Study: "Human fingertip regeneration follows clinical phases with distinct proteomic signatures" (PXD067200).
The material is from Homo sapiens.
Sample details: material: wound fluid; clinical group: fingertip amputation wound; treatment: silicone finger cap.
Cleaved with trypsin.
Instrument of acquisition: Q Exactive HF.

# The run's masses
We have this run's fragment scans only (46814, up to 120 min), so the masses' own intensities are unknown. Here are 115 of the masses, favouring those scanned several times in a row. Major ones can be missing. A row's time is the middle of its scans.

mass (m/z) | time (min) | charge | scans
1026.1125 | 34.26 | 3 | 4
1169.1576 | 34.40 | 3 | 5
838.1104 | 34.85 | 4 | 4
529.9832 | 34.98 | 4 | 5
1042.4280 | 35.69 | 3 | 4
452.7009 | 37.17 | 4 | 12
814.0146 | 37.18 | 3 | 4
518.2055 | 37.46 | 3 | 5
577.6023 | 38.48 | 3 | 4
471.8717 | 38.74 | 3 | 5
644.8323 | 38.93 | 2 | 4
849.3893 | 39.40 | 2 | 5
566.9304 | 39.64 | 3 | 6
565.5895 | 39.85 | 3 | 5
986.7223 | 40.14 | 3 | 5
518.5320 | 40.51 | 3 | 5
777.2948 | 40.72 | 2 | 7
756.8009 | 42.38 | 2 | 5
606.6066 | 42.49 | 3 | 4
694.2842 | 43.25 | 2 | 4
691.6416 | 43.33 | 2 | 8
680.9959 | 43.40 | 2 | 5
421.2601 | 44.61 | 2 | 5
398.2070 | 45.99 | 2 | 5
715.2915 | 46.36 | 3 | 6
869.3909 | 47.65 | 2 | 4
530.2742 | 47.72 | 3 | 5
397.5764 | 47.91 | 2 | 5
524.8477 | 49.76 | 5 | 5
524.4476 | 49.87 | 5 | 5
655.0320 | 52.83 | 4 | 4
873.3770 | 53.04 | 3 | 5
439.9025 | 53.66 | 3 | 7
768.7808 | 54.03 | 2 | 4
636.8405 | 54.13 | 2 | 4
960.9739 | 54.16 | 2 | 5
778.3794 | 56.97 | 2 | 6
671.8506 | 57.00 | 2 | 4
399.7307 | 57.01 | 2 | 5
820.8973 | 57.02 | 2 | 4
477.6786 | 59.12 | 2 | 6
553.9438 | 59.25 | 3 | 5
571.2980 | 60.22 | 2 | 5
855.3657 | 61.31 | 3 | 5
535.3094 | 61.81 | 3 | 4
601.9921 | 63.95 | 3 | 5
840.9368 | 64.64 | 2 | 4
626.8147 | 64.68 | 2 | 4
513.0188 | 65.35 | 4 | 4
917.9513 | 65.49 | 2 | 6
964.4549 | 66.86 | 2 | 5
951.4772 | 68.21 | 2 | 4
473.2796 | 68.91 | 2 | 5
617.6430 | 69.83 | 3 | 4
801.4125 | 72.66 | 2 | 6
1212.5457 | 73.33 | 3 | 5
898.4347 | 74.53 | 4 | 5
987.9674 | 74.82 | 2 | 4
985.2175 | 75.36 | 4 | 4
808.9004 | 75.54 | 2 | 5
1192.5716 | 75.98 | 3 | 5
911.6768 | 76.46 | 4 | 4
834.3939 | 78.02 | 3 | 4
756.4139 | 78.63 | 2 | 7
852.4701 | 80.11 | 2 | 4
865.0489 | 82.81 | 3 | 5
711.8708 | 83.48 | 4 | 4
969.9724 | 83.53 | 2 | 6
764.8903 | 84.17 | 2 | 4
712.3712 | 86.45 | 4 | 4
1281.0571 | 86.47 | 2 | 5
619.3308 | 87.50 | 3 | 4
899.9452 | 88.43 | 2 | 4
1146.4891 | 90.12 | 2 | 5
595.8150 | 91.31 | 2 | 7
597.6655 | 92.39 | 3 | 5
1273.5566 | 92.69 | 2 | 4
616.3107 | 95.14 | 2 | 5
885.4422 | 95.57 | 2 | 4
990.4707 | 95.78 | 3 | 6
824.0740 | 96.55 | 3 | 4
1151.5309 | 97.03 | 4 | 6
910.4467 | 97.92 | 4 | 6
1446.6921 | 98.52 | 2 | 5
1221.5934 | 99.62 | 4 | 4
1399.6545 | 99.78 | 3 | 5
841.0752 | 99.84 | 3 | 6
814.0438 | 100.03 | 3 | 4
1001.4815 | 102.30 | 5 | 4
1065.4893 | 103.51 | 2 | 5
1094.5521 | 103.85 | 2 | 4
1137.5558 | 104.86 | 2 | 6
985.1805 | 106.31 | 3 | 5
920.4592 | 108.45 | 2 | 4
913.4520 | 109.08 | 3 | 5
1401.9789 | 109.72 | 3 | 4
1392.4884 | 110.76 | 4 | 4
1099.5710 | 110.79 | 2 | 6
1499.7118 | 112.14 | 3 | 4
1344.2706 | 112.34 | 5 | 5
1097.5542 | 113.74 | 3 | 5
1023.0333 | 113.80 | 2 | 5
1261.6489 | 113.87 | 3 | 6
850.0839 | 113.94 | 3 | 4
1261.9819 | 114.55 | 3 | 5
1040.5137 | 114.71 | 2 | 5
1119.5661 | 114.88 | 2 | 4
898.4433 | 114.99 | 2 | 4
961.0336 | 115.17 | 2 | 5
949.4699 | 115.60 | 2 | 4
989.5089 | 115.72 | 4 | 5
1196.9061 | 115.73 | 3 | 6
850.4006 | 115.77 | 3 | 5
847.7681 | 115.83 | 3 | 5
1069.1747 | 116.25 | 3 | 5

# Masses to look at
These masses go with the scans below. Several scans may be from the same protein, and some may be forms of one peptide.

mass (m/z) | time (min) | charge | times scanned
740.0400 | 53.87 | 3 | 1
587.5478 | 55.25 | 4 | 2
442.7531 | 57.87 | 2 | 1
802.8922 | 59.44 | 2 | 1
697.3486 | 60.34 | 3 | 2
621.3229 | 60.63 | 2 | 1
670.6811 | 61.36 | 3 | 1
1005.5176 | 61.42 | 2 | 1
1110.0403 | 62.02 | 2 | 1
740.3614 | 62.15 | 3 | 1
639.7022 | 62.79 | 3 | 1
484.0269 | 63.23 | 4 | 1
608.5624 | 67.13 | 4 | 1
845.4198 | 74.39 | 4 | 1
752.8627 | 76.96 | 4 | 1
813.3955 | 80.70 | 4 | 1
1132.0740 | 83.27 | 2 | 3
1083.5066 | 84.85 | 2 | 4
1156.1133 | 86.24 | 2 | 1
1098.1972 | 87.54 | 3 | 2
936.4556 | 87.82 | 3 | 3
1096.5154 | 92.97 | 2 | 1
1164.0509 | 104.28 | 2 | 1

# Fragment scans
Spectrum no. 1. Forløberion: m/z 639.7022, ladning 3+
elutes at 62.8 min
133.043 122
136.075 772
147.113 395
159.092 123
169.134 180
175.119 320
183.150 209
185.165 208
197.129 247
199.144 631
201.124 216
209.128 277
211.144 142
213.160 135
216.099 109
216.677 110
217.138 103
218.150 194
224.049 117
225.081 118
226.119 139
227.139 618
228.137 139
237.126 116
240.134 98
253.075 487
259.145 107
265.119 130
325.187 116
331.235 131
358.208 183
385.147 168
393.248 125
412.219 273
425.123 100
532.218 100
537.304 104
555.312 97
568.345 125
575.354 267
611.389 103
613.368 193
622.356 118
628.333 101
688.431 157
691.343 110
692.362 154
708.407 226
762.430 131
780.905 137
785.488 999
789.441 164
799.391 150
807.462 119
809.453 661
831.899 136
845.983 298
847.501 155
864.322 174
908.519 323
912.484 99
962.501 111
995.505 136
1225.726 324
Best match: [Delta:H(2)C(2)]-LSINTHPSQKPLSITVR
Estimated confidence: 0.85
From: Complement C3 (C3, P01024)
Peak labels:
y1+: 175.119
y5+: 575.354
y6+: 688.431
y7+: 785.488
y7++: 393.248
y11+: 1225.726
y11++: 613.368
y14++: 789.441
y15++: 845.983
b2+: 227.139
b5+: 555.312
y3-NH3+: 358.208
b2-H2O+: 209.128
b5-H2O+: 537.304
a2+: 199.144

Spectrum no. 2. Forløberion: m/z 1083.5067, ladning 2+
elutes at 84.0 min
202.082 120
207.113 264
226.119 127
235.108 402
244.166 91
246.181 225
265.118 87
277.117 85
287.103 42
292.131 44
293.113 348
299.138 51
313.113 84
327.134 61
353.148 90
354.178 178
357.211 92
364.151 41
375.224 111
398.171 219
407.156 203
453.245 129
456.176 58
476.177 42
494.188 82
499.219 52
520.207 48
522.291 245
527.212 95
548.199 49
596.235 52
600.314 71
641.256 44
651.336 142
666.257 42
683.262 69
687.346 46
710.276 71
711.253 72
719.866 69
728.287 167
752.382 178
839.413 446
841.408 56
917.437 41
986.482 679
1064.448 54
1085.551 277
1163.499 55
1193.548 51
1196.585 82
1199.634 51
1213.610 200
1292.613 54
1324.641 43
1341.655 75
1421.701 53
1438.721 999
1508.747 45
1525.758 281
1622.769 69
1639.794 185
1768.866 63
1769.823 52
Best match: AYYENSPQQVFSTEFEVK
Estimated confidence: 0.99
From: Complement C3 (C3, P01024)
Peak labels:
y2+: 246.181
y3+: 375.224
y4+: 522.291
y5+: 651.336
y6+: 752.382
y7+: 839.413
y8+: 986.482
y9+: 1085.551
y10+: 1213.610
y12+: 1438.721
y12++: 719.866
y13+: 1525.758
y14+: 1639.794
b2+: 235.108
b3+: 398.171
b4+: 527.212
b5+: 641.256
b6+: 728.287
y3-H2O+: 357.211
y10-NH3+: 1196.585
y11-NH3+: 1324.641
y12-NH3+: 1421.701
y14-NH3+: 1622.769
b6-H2O+: 710.276
b10-NH3+: 1163.499
a2+: 207.113
a4+: 499.219
int. NS: 202.082
int. PQ: 226.119
int. YE-CO: 265.118
int. EF: 277.117
int. YE: 293.113
int. YY-CO: 299.138
int. YY: 327.134
int. PQQ: 354.178
int. YEN: 407.156
int. PQQV: 453.245
int. YYE: 456.176
int. YENS: 494.188
int. PQQVF: 600.314
int. PQQVFS: 687.346

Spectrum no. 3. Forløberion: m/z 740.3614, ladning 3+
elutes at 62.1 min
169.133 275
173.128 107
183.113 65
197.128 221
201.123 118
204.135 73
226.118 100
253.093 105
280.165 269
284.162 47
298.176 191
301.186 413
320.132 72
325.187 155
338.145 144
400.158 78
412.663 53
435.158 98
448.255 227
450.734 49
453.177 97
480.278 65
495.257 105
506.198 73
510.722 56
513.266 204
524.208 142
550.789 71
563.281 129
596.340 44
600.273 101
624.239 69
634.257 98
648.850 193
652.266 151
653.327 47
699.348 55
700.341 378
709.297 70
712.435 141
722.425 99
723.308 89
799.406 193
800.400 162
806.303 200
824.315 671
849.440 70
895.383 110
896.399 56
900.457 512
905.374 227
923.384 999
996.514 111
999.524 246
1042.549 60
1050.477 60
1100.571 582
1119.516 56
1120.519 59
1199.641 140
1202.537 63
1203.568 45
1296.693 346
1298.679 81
Best match: EAHDAQGDVPVTVTVHDFPGK
Estimated confidence: 0.99
From: Complement C3 (C3, P01024)
Peak labels:
y2+: 204.135
y3+: 301.186
y4+: 448.255
y5+: 563.281
y6+: 700.341
y7+: 799.406
y8+: 900.457
y8++: 450.734
y9+: 999.524
y10+: 1100.571
y10++: 550.789
y11+: 1199.641
y12+: 1296.693
y12++: 648.850
b3+: 338.145
b4+: 453.177
b5+: 524.208
b6+: 652.266
b8+: 824.315
b8++: 412.663
b9+: 923.384
b10++: 510.722
y3-NH3+: 284.162
b3-H2O+: 320.132
b4-H2O+: 435.158
b5-H2O+: 506.198
b6-H2O+: 634.257
b8-H2O+: 806.303
b9-H2O+: 905.374
b12-H2O+: 1202.537
a9+: 895.383
int. VP-CO: 169.133
int. VT-CO: 173.128
int. VT-H2O: 183.113
int. VP: 197.128
int. VT: 201.123
int. HD: 253.093
int. PVT-H2O: 280.165
int. PVT: 298.176
int. HDF: 400.158

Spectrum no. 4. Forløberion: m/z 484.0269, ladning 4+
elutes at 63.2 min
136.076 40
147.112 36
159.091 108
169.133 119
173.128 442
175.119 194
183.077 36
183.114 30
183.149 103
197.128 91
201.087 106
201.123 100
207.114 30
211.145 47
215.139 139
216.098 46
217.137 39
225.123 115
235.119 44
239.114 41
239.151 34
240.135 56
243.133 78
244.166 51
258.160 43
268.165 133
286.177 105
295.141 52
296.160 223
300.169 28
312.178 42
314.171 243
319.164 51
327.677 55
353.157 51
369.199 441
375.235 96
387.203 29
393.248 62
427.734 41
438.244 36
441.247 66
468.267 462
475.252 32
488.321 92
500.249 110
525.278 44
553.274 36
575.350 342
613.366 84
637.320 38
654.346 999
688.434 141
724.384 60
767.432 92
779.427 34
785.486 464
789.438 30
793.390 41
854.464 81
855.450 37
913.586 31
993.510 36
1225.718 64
Against scan 1, this peptide measures about 15.99 Da heavier. Shared peaks include scan 1's y1+, y5+, y6+, y7+, y7++, y11+, y11++ and y14++. Shifted by that mass: scan 1's b2+ to 243.133.
Best match: [Acetyl]-LSINTHPSQKPLSITVR
Estimated confidence: 0.85
From: Complement C3 (C3, P01024)
Peak labels:
y1+: 175.119
y3+: 375.235
y4+: 488.321
y5+: 575.350
y6+: 688.434
y7+: 785.486
y7++: 393.248
y8+: 913.586
y11+: 1225.718
y11++: 613.366
y14++: 789.438
b2+: 243.133
b2-H2O+: 225.123
a2+: 215.139
int. NTH: 353.157
int. PSQK: 441.247

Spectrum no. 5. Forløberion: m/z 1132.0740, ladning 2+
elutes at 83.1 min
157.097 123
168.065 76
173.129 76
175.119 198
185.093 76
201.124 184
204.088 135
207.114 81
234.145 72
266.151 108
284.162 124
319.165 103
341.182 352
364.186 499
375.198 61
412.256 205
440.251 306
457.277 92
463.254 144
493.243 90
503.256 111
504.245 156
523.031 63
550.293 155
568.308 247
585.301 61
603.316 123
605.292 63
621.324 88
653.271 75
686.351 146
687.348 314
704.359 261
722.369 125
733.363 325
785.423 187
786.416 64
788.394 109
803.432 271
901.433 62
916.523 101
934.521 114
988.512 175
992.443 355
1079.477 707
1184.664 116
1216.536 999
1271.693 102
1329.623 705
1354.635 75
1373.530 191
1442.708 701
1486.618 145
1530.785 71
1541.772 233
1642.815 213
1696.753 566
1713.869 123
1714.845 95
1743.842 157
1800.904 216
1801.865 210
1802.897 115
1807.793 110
Best match: SLYVSATVILHSGSDMVQAER
Estimated confidence: 0.99
From: Complement C3 (C3, P01024)
Peak labels:
y1+: 175.119
y3+: 375.198
y4+: 503.256
y6+: 733.363
y9+: 992.443
y10+: 1079.477
y11+: 1216.536
y12+: 1329.623
y13+: 1442.708
y14+: 1541.772
y15+: 1642.815
y16+: 1713.869
y17+: 1800.904
b2+: 201.124
b3+: 364.186
b4+: 463.254
b5+: 550.293
b6+: 621.324
b7+: 722.369
b9+: 934.521
b11+: 1184.664
b12+: 1271.693
b15+: 1530.785
y5-NH3+: 585.301
b6-H2O+: 603.316
b7-H2O+: 704.359
b8-H2O+: 803.432
b9-H2O+: 916.523
a2+: 173.129

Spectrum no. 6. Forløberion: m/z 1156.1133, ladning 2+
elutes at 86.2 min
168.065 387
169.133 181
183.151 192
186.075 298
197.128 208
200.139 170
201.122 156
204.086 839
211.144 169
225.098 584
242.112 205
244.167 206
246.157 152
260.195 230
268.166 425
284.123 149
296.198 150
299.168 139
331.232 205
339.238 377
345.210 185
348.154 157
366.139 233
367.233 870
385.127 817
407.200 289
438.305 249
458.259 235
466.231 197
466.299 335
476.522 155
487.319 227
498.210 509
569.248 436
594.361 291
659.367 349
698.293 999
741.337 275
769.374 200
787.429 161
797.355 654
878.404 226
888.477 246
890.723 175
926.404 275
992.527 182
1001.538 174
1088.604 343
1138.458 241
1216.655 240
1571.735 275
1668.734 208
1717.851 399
Best match: VPVAVQGEDTVQSLTQGDGVAKL
Estimated confidence: 0.99
From: Complement C3 (C3, P01024)
Peak labels:
y2+: 260.195
y3+: 331.232
y5+: 487.319
y7+: 659.367
y8+: 787.429
y9+: 888.477
y11+: 1088.604
y12+: 1216.655
y17+: 1717.851
b2+: 197.128
b3+: 296.198
b4+: 367.233
b5+: 466.299
b6+: 594.361
a2+: 169.133
a4+: 339.238
a5+: 438.305
int. PVA: 268.166
int. AVQ: 299.168

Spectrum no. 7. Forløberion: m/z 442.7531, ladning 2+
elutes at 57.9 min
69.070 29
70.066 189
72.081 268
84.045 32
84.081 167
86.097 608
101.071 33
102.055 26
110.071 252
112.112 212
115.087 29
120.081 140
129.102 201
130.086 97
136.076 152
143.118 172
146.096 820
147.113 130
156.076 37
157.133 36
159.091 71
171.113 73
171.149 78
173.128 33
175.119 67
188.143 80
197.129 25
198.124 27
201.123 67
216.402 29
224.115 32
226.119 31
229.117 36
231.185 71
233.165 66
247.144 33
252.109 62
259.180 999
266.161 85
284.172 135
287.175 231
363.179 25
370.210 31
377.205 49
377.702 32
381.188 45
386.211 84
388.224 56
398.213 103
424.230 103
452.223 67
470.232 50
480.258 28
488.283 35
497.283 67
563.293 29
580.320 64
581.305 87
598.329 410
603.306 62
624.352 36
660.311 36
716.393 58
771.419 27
Best match: not identified

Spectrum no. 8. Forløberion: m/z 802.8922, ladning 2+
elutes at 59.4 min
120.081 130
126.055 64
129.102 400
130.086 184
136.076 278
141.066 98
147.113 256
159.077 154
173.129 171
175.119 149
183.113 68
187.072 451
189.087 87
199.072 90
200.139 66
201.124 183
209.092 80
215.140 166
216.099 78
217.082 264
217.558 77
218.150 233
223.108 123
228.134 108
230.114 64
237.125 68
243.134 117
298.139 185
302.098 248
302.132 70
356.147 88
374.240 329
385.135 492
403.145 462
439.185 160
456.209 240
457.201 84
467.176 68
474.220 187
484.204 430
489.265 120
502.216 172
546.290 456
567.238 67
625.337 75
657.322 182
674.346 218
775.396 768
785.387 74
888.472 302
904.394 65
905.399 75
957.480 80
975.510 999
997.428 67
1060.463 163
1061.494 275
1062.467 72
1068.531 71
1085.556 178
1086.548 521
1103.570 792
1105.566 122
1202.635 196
Best match: GEDTVQSLTQGDGVAK
Estimated confidence: 0.99
From: Complement C3 (C3, P01024)
Peak labels:
y1+: 147.113
y2+: 218.150
y4+: 374.240
y5+: 489.265
y6+: 546.290
y7+: 674.346
y8+: 775.396
y9+: 888.472
y10+: 975.510
y11+: 1103.570
y12+: 1202.635
b2+: 187.072
b3+: 302.098
b4+: 403.145
b5+: 502.216
y1-H2O+: 129.102
y1-NH3+: 130.086
y2-H2O+: 200.139
y2-NH3+: 201.124
y7-NH3+: 657.322
y11-H2O+: 1085.556
y11-NH3+: 1086.548
b4-H2O+: 385.135
b5-H2O+: 484.204
a2+: 159.077
a5+: 474.220
int. DT-CO: 189.087
int. DT-H2O: 199.072
int. LT: 215.140
int. QS: 216.099
int. DT: 217.082
int. VQ: 228.134
int. TQ: 230.114

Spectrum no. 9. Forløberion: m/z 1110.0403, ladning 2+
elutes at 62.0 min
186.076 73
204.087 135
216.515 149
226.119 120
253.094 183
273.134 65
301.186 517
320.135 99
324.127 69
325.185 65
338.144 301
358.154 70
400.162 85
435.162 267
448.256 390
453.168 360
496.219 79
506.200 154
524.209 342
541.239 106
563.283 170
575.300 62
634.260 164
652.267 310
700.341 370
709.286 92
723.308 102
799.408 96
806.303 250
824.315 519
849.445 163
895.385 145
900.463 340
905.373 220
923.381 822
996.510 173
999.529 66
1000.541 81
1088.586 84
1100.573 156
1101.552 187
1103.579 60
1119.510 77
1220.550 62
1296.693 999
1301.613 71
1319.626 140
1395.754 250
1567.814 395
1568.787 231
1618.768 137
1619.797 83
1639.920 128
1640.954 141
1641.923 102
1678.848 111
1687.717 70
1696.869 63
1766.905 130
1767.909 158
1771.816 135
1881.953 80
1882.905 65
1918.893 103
Same neutral mass as scan 3, in a different charge state and at about the same time. The peaks in common include that scan's y4+, y5+, y6+, y7+, y8+, y9+, y10+ and y12+.
Best match: EAHDAQGDVPVTVTVHDFPGK
Estimated confidence: 0.99
From: Complement C3 (C3, P01024)
Peak labels:
y3+: 301.186
y4+: 448.256
y5+: 563.283
y6+: 700.341
y7+: 799.408
y8+: 900.463
y9+: 999.529
y10+: 1100.573
y12+: 1296.693
y13+: 1395.754
y15+: 1567.814
y17+: 1766.905
y18+: 1881.953
b3+: 338.144
b4+: 453.168
b5+: 524.209
b6+: 652.267
b7+: 709.286
b8+: 824.315
b9+: 923.381
b11+: 1119.510
b12+: 1220.550
b13+: 1319.626
b17+: 1771.816
b18+: 1918.893
y16-NH3+: 1678.848
b3-H2O+: 320.135
b4-H2O+: 435.162
b5-H2O+: 506.200
b6-H2O+: 634.260
b8-H2O+: 806.303
b9-H2O+: 905.373
b13-H2O+: 1301.613
a9+: 895.385
int. HD: 253.094
int. AHD: 324.127
int. HDF: 400.162
y9+ isotope: 1000.541
y17+ isotope: 1767.909

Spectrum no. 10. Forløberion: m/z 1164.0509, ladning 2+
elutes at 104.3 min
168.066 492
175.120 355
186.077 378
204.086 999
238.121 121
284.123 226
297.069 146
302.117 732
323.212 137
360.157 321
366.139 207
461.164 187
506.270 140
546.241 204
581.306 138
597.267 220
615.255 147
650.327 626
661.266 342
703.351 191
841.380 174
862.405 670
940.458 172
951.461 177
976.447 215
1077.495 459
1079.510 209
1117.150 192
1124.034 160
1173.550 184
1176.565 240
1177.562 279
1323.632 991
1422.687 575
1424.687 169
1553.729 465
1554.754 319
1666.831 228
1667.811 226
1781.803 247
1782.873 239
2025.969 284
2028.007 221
Best match: PGM[Oxidation]PFDLMVFVTNPDGSPAYR
Estimated confidence: 0.60
Not ruled out: P[Oxidation]GMPFDLMVFVTNPDGSPAYR, probability 0.35
The doubt is over which residue is modified.
From: Complement C3 (C3, P01024)
Peak labels under the best match:
y1+: 175.120
y4+: 506.270
y6+: 650.327
y8+: 862.405
y9+: 976.447
y10+: 1077.495
y11+: 1176.565
y12+: 1323.632
y13+: 1422.687
y14+: 1553.729
y15+: 1666.831
y18+: 2025.969
b3+: 302.117
b5+: 546.241
b6+: 661.266
b3-CH4SO+: 238.121
b6-CH4SO+: 597.267
b9-CH4SO+: 940.458
int. PFD: 360.157
int. PFDLMV: 703.351
y11+ isotope: 1177.562

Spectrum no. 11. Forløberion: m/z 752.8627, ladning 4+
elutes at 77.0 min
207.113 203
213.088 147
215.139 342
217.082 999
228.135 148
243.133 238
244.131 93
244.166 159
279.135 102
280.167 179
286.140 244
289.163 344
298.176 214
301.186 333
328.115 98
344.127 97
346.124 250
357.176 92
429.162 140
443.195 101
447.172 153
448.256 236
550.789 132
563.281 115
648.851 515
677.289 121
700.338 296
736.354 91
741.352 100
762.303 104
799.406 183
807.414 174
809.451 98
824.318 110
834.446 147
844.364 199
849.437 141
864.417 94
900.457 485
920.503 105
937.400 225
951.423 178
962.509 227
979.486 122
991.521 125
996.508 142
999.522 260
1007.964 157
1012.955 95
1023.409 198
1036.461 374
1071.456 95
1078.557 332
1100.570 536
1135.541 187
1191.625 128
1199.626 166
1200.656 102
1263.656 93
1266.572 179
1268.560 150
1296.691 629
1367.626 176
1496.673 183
Compared with scan 9, this peptide measures about 789.36 Da heavier. The peaks in common include scan 9's y4+, y5+, y6+, y7+, y8+, y9+, y10+ and y12+.
Best match: SEETMVLEAHDAQGDVPVTVTVHDFPGK
Estimated confidence: 0.99
From: Complement C3 (C3, P01024)
Peak labels:
y3+: 301.186
y4+: 448.256
y5+: 563.281
y6+: 700.338
y7+: 799.406
y8+: 900.457
y9+: 999.522
y10+: 1100.570
y10++: 550.789
y12+: 1296.691
y12++: 648.851
b2+: 217.082
b3+: 346.124
b4+: 447.172
b3-H2O+: 328.115
b4-H2O+: 429.162
int. LE-CO: 215.139
int. LE: 243.133
int. PVT-H2O: 280.167
int. PVT: 298.176

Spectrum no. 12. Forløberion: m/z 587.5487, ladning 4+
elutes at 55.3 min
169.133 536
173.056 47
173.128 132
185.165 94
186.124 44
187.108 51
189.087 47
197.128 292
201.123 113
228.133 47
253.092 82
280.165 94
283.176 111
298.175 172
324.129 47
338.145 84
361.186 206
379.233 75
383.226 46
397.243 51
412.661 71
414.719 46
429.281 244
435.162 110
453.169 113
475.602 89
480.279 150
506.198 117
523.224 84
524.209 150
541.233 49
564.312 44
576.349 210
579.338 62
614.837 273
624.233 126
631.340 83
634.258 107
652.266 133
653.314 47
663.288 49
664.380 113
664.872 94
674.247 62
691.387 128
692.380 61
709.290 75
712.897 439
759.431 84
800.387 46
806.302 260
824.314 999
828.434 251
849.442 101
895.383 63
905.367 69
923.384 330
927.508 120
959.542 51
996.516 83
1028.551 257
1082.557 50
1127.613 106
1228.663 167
Relative to scan 9, the neutral mass is about 128.10 Da heavier. Recurring here: scan 9's b3+, b4+, b5+, b6+, b7+, b8+ and b9+. Shifted by that mass: that scan's y3+ to 429.281 (y4+ here), y4+ to 576.349 (y5+ here), y6+ to 828.434 (y7+ here), y7+ to 927.508 (y8+ here), y8+ to 1028.551 (y9+ here).
Best match: EAHDAQGDVPVTVTVHDFPGKK
Estimated confidence: 0.99
From: Complement C3 (C3, P01024)
Peak labels:
y4+: 429.281
y5+: 576.349
y7+: 828.434
y7++: 414.719
y8+: 927.508
y9+: 1028.551
y10+: 1127.613
y10++: 564.312
y11+: 1228.663
y11++: 614.837
y13++: 712.897
y13+++: 475.602
b3+: 338.145
b4+: 453.169
b5+: 524.209
b6+: 652.266
b7+: 709.290
b8+: 824.314
b8++: 412.661
b9+: 923.384
y5-NH3++: 280.165
y19-H2O++: 996.516
b4-H2O+: 435.162
b5-H2O+: 506.198
b6-H2O+: 634.258
b8-H2O+: 806.302
b9-H2O+: 905.367
a9+: 895.383
int. VP-CO: 169.133
int. GD: 173.056
int. VT-CO: 173.128
int. GK: 186.124
int. VP: 197.128
int. VT: 201.123
int. HD: 253.092
int. PGK: 283.176
int. PVT: 298.175
int. AHD: 324.129
int. VPVT: 397.243

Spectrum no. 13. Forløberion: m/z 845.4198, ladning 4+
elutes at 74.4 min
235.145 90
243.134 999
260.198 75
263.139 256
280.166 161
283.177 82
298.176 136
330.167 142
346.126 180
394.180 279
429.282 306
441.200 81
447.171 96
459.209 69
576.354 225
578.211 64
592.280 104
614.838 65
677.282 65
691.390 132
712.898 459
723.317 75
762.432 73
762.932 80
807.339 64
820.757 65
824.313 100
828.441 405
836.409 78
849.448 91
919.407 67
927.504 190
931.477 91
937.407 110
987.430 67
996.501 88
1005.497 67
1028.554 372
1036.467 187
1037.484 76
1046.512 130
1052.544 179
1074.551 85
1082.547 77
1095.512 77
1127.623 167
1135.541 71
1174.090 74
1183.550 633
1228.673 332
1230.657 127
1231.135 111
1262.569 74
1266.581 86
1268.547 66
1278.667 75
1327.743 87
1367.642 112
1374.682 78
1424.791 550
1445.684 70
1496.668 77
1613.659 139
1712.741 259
Against scan 12, the neutral mass is about 1031.48 Da heavier. Shared peaks include scan 12's y5+, y7+, y8+, y9+, y10+, y11+, y11++ and y13++.
Best match: LESEETMVLEAHDAQGDVPVTVTVHDFPGKK
Estimated confidence: 0.99
From: Complement C3 (C3, P01024)
Peak labels:
y4+: 429.282
y5+: 576.354
y7+: 828.441
y8+: 927.504
y9+: 1028.554
y10+: 1127.623
y11+: 1228.673
y11++: 614.838
y12+: 1327.743
y13+: 1424.791
y13++: 712.898
y14++: 762.432
y22++: 1174.090
y23+++: 820.757
b2+: 243.134
b3+: 330.167
b4+: 459.209
b8+: 919.407
y5-NH3++: 280.166
b4-H2O+: 441.200
int. PGK: 283.177
int. PVT: 298.176
int. ESE: 346.126
int. SEET: 447.171
y14++ isotope: 762.932

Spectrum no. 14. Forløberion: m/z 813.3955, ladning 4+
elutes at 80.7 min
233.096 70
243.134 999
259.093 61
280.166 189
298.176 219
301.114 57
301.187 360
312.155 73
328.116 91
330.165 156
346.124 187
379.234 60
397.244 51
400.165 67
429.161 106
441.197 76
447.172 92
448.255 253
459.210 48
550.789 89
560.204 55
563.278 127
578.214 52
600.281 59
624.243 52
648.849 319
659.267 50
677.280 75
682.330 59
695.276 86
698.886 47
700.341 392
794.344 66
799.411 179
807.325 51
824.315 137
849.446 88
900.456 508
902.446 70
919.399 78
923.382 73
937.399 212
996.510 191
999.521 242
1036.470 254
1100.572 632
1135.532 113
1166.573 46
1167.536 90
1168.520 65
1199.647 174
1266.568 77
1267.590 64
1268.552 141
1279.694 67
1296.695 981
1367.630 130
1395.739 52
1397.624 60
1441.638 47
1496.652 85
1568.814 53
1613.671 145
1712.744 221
Compared with scan 13, the neutral mass is about 128.10 Da lighter. The peaks in common include scan 13's b2+, b3+, b4+ and b8+. Moved by the same mass: that scan's y4+ to 301.187 (y3+ here), y5+ to 448.255 (y4+ here), y7+ to 700.341 (y6+ here), y8+ to 799.411 (y7+ here), y9+ to 900.456 (y8+ here).
Best match: LESEETMVLEAHDAQGDVPVTVTVHDFPGK
Estimated confidence: 0.99
From: Complement C3 (C3, P01024)
Peak labels:
y3+: 301.187
y4+: 448.255
y5+: 563.278
y6+: 700.341
y7+: 799.411
y8+: 900.456
y9+: 999.521
y10+: 1100.572
y10++: 550.789
y11+: 1199.647
y12+: 1296.695
y12++: 648.849
y22++: 1166.573
b2+: 243.134
b3+: 330.165
b4+: 459.210
b8+: 919.399
y6-H2O+: 682.330
b3-H2O+: 312.155
b4-H2O+: 441.197
b22-NH3++: 1167.536
b24-NH3++: 1267.590
int. TM: 233.096
int. EE: 259.093
int. PVT-H2O: 280.166
int. PVT: 298.176
int. QGD: 301.114
int. ESE-H2O: 328.116
int. ESE: 346.124
int. VPVT: 397.244
int. SEET: 447.172

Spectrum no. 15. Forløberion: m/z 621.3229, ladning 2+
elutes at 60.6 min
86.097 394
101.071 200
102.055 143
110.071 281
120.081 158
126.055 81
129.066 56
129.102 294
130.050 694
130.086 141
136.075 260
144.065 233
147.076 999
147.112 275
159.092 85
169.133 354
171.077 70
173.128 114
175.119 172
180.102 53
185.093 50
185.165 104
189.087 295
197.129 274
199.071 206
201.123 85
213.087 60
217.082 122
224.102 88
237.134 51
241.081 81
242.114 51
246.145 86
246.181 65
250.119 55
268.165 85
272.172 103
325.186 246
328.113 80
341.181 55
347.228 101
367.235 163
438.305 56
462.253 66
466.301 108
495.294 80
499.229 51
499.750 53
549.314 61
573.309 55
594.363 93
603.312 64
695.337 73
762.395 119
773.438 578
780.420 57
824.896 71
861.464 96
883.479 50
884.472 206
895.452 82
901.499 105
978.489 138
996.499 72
Relative to scan 6, this peptide measures about 1069.58 Da lighter. Shared peaks include that scan's b2+, b4+, b5+ and b6+. Moved by the same mass: that scan's y12+ to 147.076 (y1+ here).
Best match: VPVAVQGEDTVQ
Estimated confidence: 0.99
From: Complement C3 (C3, P01024)
Peak labels:
y1+: 147.076
y2+: 246.145
b2+: 197.129
b4+: 367.235
b5+: 466.301
b6+: 594.363
b8+: 780.420
b9+: 895.452
b10+: 996.499
y1-H2O+: 129.066
y1-NH3+: 130.050
b10-H2O+: 978.489
a2+: 169.133
a5+: 438.305
int. PVA: 268.165
int. PVAVQ: 495.294
Q immonium: 101.071
E immonium: 102.055

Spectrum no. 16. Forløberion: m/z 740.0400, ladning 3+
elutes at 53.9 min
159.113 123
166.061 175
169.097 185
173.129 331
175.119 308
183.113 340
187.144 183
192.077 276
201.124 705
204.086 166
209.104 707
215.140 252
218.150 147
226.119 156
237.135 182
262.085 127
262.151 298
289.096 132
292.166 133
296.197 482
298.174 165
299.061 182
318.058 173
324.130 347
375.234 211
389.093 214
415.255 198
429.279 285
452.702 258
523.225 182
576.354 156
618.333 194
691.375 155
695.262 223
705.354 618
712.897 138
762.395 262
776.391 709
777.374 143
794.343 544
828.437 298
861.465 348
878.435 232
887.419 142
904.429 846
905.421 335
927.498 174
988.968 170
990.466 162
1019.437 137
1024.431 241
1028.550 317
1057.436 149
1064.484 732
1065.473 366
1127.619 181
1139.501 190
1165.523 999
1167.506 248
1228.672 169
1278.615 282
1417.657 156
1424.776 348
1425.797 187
Relative to scan 12, this peptide measures about 129.07 Da lighter. Shared peaks include scan 12's y4+, y5+, y7+, y8+, y9+, y10+, y11+ and y13++. Moved by the same mass: that scan's b8+ to 695.262 (b7+ here).
Best match: AHDAQGDVPVTVTVHDFPGKK
Estimated confidence: 0.90
From: Complement C3 (C3, P01024)
Peak labels:
y4+: 429.279
y5+: 576.354
y6+: 691.375
y7+: 828.437
y8+: 927.498
y9+: 1028.550
y10+: 1127.619
y11+: 1228.672
y13+: 1424.776
y13++: 712.897
b2+: 209.104
b3+: 324.130
b5+: 523.225
b7+: 695.262
b8+: 794.343
b10+: 990.466
int. VPV: 296.197
int. PVT: 298.174

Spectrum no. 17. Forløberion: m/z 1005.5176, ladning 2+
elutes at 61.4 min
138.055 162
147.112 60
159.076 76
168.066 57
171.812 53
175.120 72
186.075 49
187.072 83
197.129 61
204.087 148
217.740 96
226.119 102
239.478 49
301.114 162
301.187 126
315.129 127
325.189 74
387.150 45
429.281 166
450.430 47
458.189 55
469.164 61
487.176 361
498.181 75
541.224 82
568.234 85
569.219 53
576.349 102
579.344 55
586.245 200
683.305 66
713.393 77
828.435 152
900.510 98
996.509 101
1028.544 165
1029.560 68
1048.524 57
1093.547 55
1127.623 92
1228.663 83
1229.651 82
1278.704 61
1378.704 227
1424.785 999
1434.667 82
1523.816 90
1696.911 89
Compared with scan 16, the neutral mass is about 208.08 Da lighter. Recurring here: that scan's y4+, y5+, y7+, y9+, y10+, y11+ and y13+. Shifted by that mass: scan 16's b7+ to 487.176 (b5+ here).
Best match: DAQGDVPVTVTVHDFPGKK
Estimated confidence: 0.99
From: Complement C3 (C3, P01024)
Peak labels:
y1+: 147.112
y4+: 429.281
y5+: 576.349
y7+: 828.435
y9+: 1028.544
y10+: 1127.623
y11+: 1228.663
y13+: 1424.785
b2+: 187.072
b3+: 315.129
b5+: 487.176
b6+: 586.245
b5-H2O+: 469.164
b6-H2O+: 568.234
b6-NH3+: 569.219
a2+: 159.076
p-H2O++: 996.509
int. VP: 197.129
int. QGD: 301.114

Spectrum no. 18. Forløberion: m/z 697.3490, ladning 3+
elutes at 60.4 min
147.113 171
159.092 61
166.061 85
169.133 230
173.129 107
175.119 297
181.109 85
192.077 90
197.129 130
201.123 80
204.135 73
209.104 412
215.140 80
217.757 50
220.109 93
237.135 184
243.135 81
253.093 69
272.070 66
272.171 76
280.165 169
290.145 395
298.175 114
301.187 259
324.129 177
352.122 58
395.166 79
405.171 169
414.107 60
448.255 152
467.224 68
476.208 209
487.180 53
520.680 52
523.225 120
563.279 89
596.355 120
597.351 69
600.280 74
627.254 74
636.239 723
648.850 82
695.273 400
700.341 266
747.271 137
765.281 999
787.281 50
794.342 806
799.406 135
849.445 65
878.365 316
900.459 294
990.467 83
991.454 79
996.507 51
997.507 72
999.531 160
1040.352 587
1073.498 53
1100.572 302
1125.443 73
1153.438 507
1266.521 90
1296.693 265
Compared with scan 16, this peptide measures about 128.07 Da lighter. Shared peaks include scan 16's b2+, b3+, b5+, b7+, b8+ and b10+. Shifted by that mass, divided by the ion's charge: scan 16's y8+ to 799.406 (y7+ here), y9+ to 900.459 (y8+ here), y10+ to 999.531 (y9+ here), y13+ to 1296.693 (y12+ here), y13++ to 648.850 (y12++ here).
Best match: AHDAQGDVPVTVTVHDFPGK
Estimated confidence: 0.99
From: Complement C3 (C3, P01024)
Peak labels:
y1+: 147.113
y2+: 204.135
y3+: 301.187
y4+: 448.255
y5+: 563.279
y6+: 700.341
y7+: 799.406
y8+: 900.459
y9+: 999.531
y10+: 1100.572
y12+: 1296.693
y12++: 648.850
b2+: 209.104
b3+: 324.129
b4+: 395.166
b5+: 523.225
b7+: 695.273
b8+: 794.342
b10+: 990.467
b11-H2O+: 1073.498
a2+: 181.109
int. PVT-H2O: 280.165
int. PVT: 298.175

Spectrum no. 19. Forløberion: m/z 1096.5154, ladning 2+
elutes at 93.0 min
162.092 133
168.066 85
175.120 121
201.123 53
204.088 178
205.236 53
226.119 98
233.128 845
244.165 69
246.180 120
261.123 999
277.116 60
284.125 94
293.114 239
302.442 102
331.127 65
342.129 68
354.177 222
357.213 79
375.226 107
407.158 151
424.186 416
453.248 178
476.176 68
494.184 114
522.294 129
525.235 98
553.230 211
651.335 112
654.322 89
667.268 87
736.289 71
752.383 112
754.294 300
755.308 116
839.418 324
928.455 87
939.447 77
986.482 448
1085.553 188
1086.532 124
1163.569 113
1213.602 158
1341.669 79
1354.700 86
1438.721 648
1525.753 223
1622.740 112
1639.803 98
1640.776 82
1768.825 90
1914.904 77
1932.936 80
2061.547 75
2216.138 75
Against scan 2, this peptide measures about 26.02 Da heavier. Recurring here: that scan's y6+, y7+, y8+, y9+, y10+, y12+, y13+ and y14+. Moved by the same mass: that scan's b2+ to 261.123, b3+ to 424.186, b4+ to 553.230, b5+ to 667.268.
Best match: [Delta:H(2)C(2)]-AYYENSPQQVFSTEFEVK
Estimated confidence: 0.90
From: Complement C3 (C3, P01024)
Peak labels:
y2+: 246.180
y3+: 375.226
y4+: 522.294
y5+: 651.335
y6+: 752.383
y7+: 839.418
y8+: 986.482
y9+: 1085.553
y10+: 1213.602
y11+: 1341.669
y12+: 1438.721
y13+: 1525.753
y14+: 1639.803
y15+: 1768.825
b2+: 261.123
b3+: 424.186
b4+: 553.230
b5+: 667.268
y3-H2O+: 357.213
b6-H2O+: 736.289
a2+: 233.128
a4+: 525.235
int. PQ: 226.119
int. EF: 277.116
int. YE: 293.114
int. ENS: 331.127
int. PQQ: 354.177
int. YEN: 407.158
int. PQQV: 453.248

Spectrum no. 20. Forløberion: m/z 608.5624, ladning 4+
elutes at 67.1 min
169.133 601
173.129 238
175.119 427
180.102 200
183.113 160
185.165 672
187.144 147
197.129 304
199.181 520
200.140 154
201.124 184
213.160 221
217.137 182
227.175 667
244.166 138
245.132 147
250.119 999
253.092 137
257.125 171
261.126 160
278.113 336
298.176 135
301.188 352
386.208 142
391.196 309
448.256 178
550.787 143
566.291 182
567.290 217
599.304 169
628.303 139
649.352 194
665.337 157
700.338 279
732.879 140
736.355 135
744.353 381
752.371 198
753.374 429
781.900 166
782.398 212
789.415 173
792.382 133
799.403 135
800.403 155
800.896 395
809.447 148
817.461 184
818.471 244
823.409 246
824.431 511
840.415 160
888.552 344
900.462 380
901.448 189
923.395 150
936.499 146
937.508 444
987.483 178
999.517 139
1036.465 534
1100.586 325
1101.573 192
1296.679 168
Compared with scan 9, this peptide measures about 212.15 Da heavier. Shared peaks include scan 9's y3+, y4+, y6+, y7+, y8+, y9+, y10+ and y12+. Shifted by that mass: scan 9's b4+ to 665.337 (b6+ here), b5+ to 736.355 (b7+ here), b8+ to 1036.465 (b10+ here).
Best match: VLEAHDAQGDVPVTVTVHDFPGK
Estimated confidence: 0.99
From: Complement C3 (C3, P01024)
Peak labels:
y3+: 301.188
y4+: 448.256
y6+: 700.338
y7+: 799.403
y8+: 900.462
y9+: 999.517
y10+: 1100.586
y10++: 550.787
y12+: 1296.679
b2+: 213.160
b6+: 665.337
b7+: 736.355
b10+: 1036.465
y7-NH3+: 782.398
y7-H2O++: 391.196
a2+: 185.165
int. AQG: 257.125
int. PVT: 298.176

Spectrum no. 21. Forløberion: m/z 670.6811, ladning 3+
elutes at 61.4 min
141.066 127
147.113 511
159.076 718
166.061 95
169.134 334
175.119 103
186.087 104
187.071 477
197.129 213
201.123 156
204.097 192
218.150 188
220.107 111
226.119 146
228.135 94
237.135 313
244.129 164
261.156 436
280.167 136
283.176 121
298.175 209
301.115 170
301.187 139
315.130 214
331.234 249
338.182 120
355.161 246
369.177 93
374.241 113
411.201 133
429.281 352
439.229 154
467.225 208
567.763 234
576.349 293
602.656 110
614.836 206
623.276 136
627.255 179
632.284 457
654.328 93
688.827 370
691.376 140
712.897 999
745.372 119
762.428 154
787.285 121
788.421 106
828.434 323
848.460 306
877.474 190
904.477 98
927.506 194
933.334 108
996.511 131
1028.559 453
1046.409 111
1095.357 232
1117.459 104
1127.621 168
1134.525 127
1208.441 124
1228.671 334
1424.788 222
Same neutral mass as scan 17, at another charge and at about the same time. Recurring here: that scan's y1+, y4+, y5+, y7+, y9+, y10+, y11+ and y13+.
Best match: DAQGDVPVTVTVHDFPGKK
Estimated confidence: 0.99
From: Complement C3 (C3, P01024)
Peak labels:
y1+: 147.113
y4+: 429.281
y5+: 576.349
y6+: 691.376
y7+: 828.434
y8+: 927.506
y9+: 1028.559
y10+: 1127.621
y11+: 1228.671
y11++: 614.836
y13+: 1424.788
y13++: 712.897
y14++: 762.428
y16++: 848.460
b2+: 187.071
b3+: 315.130
y5-NH3++: 280.167
a2+: 159.076
int. VP-CO: 169.134
int. QG: 186.087
int. VP: 197.129
int. VT: 201.123
int. VH: 237.135
int. PGK: 283.176
int. PVT: 298.175
int. QGD: 301.115
int. TVH: 338.182
int. GDVP: 369.177

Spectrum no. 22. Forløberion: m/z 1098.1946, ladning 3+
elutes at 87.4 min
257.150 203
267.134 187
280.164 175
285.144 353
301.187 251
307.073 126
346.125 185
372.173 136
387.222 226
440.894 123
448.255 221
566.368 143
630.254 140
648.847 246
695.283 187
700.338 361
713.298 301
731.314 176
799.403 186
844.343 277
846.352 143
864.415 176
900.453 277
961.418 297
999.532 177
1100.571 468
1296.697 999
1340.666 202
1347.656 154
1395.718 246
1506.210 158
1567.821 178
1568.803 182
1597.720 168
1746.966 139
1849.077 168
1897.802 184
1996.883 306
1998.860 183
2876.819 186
Against scan 14, the neutral mass is about 42.01 Da heavier. Shared peaks include scan 14's y4+, y6+, y7+, y8+, y9+, y10+, y12+ and y12++. Shifted by that mass: that scan's b2+ to 285.144, b3+ to 372.173, b8+ to 961.418.
Best match: [Acetyl]-LESEETMVLEAHDAQGDVPVTVTVHDFPGK
Estimated confidence: 0.85
From: Complement C3 (C3, P01024)
Peak labels:
y3+: 301.187
y4+: 448.255
y6+: 700.338
y7+: 799.403
y8+: 900.453
y9+: 999.532
y10+: 1100.571
y12+: 1296.697
y12++: 648.847
y15+: 1567.821
b2+: 285.144
b3+: 372.173
b5+: 630.254
b6+: 731.314
b8+: 961.418
b14+: 1597.720
b17+: 1897.802
b18+: 1996.883
b2-H2O+: 267.134
b6-H2O+: 713.298
b7-H2O+: 844.343
a2+: 257.150
int. ESE: 346.125

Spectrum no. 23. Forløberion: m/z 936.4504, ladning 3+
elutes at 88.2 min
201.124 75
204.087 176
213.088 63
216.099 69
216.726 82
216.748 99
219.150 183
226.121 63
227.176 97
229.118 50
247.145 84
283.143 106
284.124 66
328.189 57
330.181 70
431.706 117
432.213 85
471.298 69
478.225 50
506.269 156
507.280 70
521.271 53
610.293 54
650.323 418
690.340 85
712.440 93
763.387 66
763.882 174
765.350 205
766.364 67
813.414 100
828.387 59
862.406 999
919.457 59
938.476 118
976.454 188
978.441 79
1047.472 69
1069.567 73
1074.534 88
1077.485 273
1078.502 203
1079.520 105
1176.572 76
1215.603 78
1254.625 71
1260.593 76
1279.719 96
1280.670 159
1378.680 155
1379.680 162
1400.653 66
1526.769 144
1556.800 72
Best match: [Acetyl]-YFKPGMPFDLM[Oxidation]VFVTNPDGSPAYR
Estimated confidence: 0.30
From: Complement C3 (C3, P01024), if the peptide is right
Peak labels:
y4+: 506.269
y6+: 650.323
y7+: 765.350
y8+: 862.406
y8++: 431.706
y9+: 976.454
y10+: 1077.485
y11+: 1176.572
b6+: 766.364
b7++: 432.213
b18++: 1079.520
y19-NH3++: 1078.502
int. VT: 201.124
int. PD: 213.088
int. TN: 216.099
int. VF-CO: 219.150
int. DL: 229.118
int. VF: 247.145

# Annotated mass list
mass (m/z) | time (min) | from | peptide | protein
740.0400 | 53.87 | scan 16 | AHDAQGDVPVTVTVHDFPGKK | C3
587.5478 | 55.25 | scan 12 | EAHDAQGDVPVTVTVHDFPGKK | C3
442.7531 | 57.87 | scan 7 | no label | -
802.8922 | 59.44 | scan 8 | GEDTVQSLTQGDGVAK | C3
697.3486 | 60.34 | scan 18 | AHDAQGDVPVTVTVHDFPGK | C3
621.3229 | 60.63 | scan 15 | VPVAVQGEDTVQ | C3
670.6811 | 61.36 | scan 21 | DAQGDVPVTVTVHDFPGKK | C3
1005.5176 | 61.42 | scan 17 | DAQGDVPVTVTVHDFPGKK | C3
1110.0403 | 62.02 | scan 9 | EAHDAQGDVPVTVTVHDFPGK | C3
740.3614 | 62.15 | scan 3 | EAHDAQGDVPVTVTVHDFPGK | C3
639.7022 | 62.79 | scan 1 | [Delta:H(2)C(2)]-LSINTHPSQKPLSITVR | C3
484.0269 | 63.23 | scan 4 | [Acetyl]-LSINTHPSQKPLSITVR | C3
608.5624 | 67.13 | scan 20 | VLEAHDAQGDVPVTVTVHDFPGK | C3
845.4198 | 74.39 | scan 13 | LESEETMVLEAHDAQGDVPVTVTVHDFPGKK | C3
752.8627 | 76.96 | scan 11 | SEETMVLEAHDAQGDVPVTVTVHDFPGK | C3
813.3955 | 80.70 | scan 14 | LESEETMVLEAHDAQGDVPVTVTVHDFPGK | C3
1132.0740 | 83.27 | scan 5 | SLYVSATVILHSGSDMVQAER | C3
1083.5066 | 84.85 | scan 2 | AYYENSPQQVFSTEFEVK | C3
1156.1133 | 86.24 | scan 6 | VPVAVQGEDTVQSLTQGDGVAKL | C3
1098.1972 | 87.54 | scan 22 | [Acetyl]-LESEETMVLEAHDAQGDVPVTVTVHDFPGK | C3
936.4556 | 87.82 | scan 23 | [Acetyl]-YFKPGMPFDLM[Oxidation]VFVTNPDGSPAYR (only a guess) | C3, if the peptide is right
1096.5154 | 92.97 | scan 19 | [Delta:H(2)C(2)]-AYYENSPQQVFSTEFEVK | C3
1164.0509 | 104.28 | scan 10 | PGM[Oxidation]PFDLMVFVTNPDGSPAYR (site uncertain) | C3

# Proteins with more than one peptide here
- Scans 1, 2, 3, 4, 5, 6, 8, 9, 10, 11, 12, 13, 14, 15, 16, 17, 18, 19, 20, 21 and 22: 16 peptides of Complement C3 (C3, P01024). These scans cover residues 36-66, 208-225, 323-343 and 366-425 of its 1663 residues. Scan 23 may belong here too.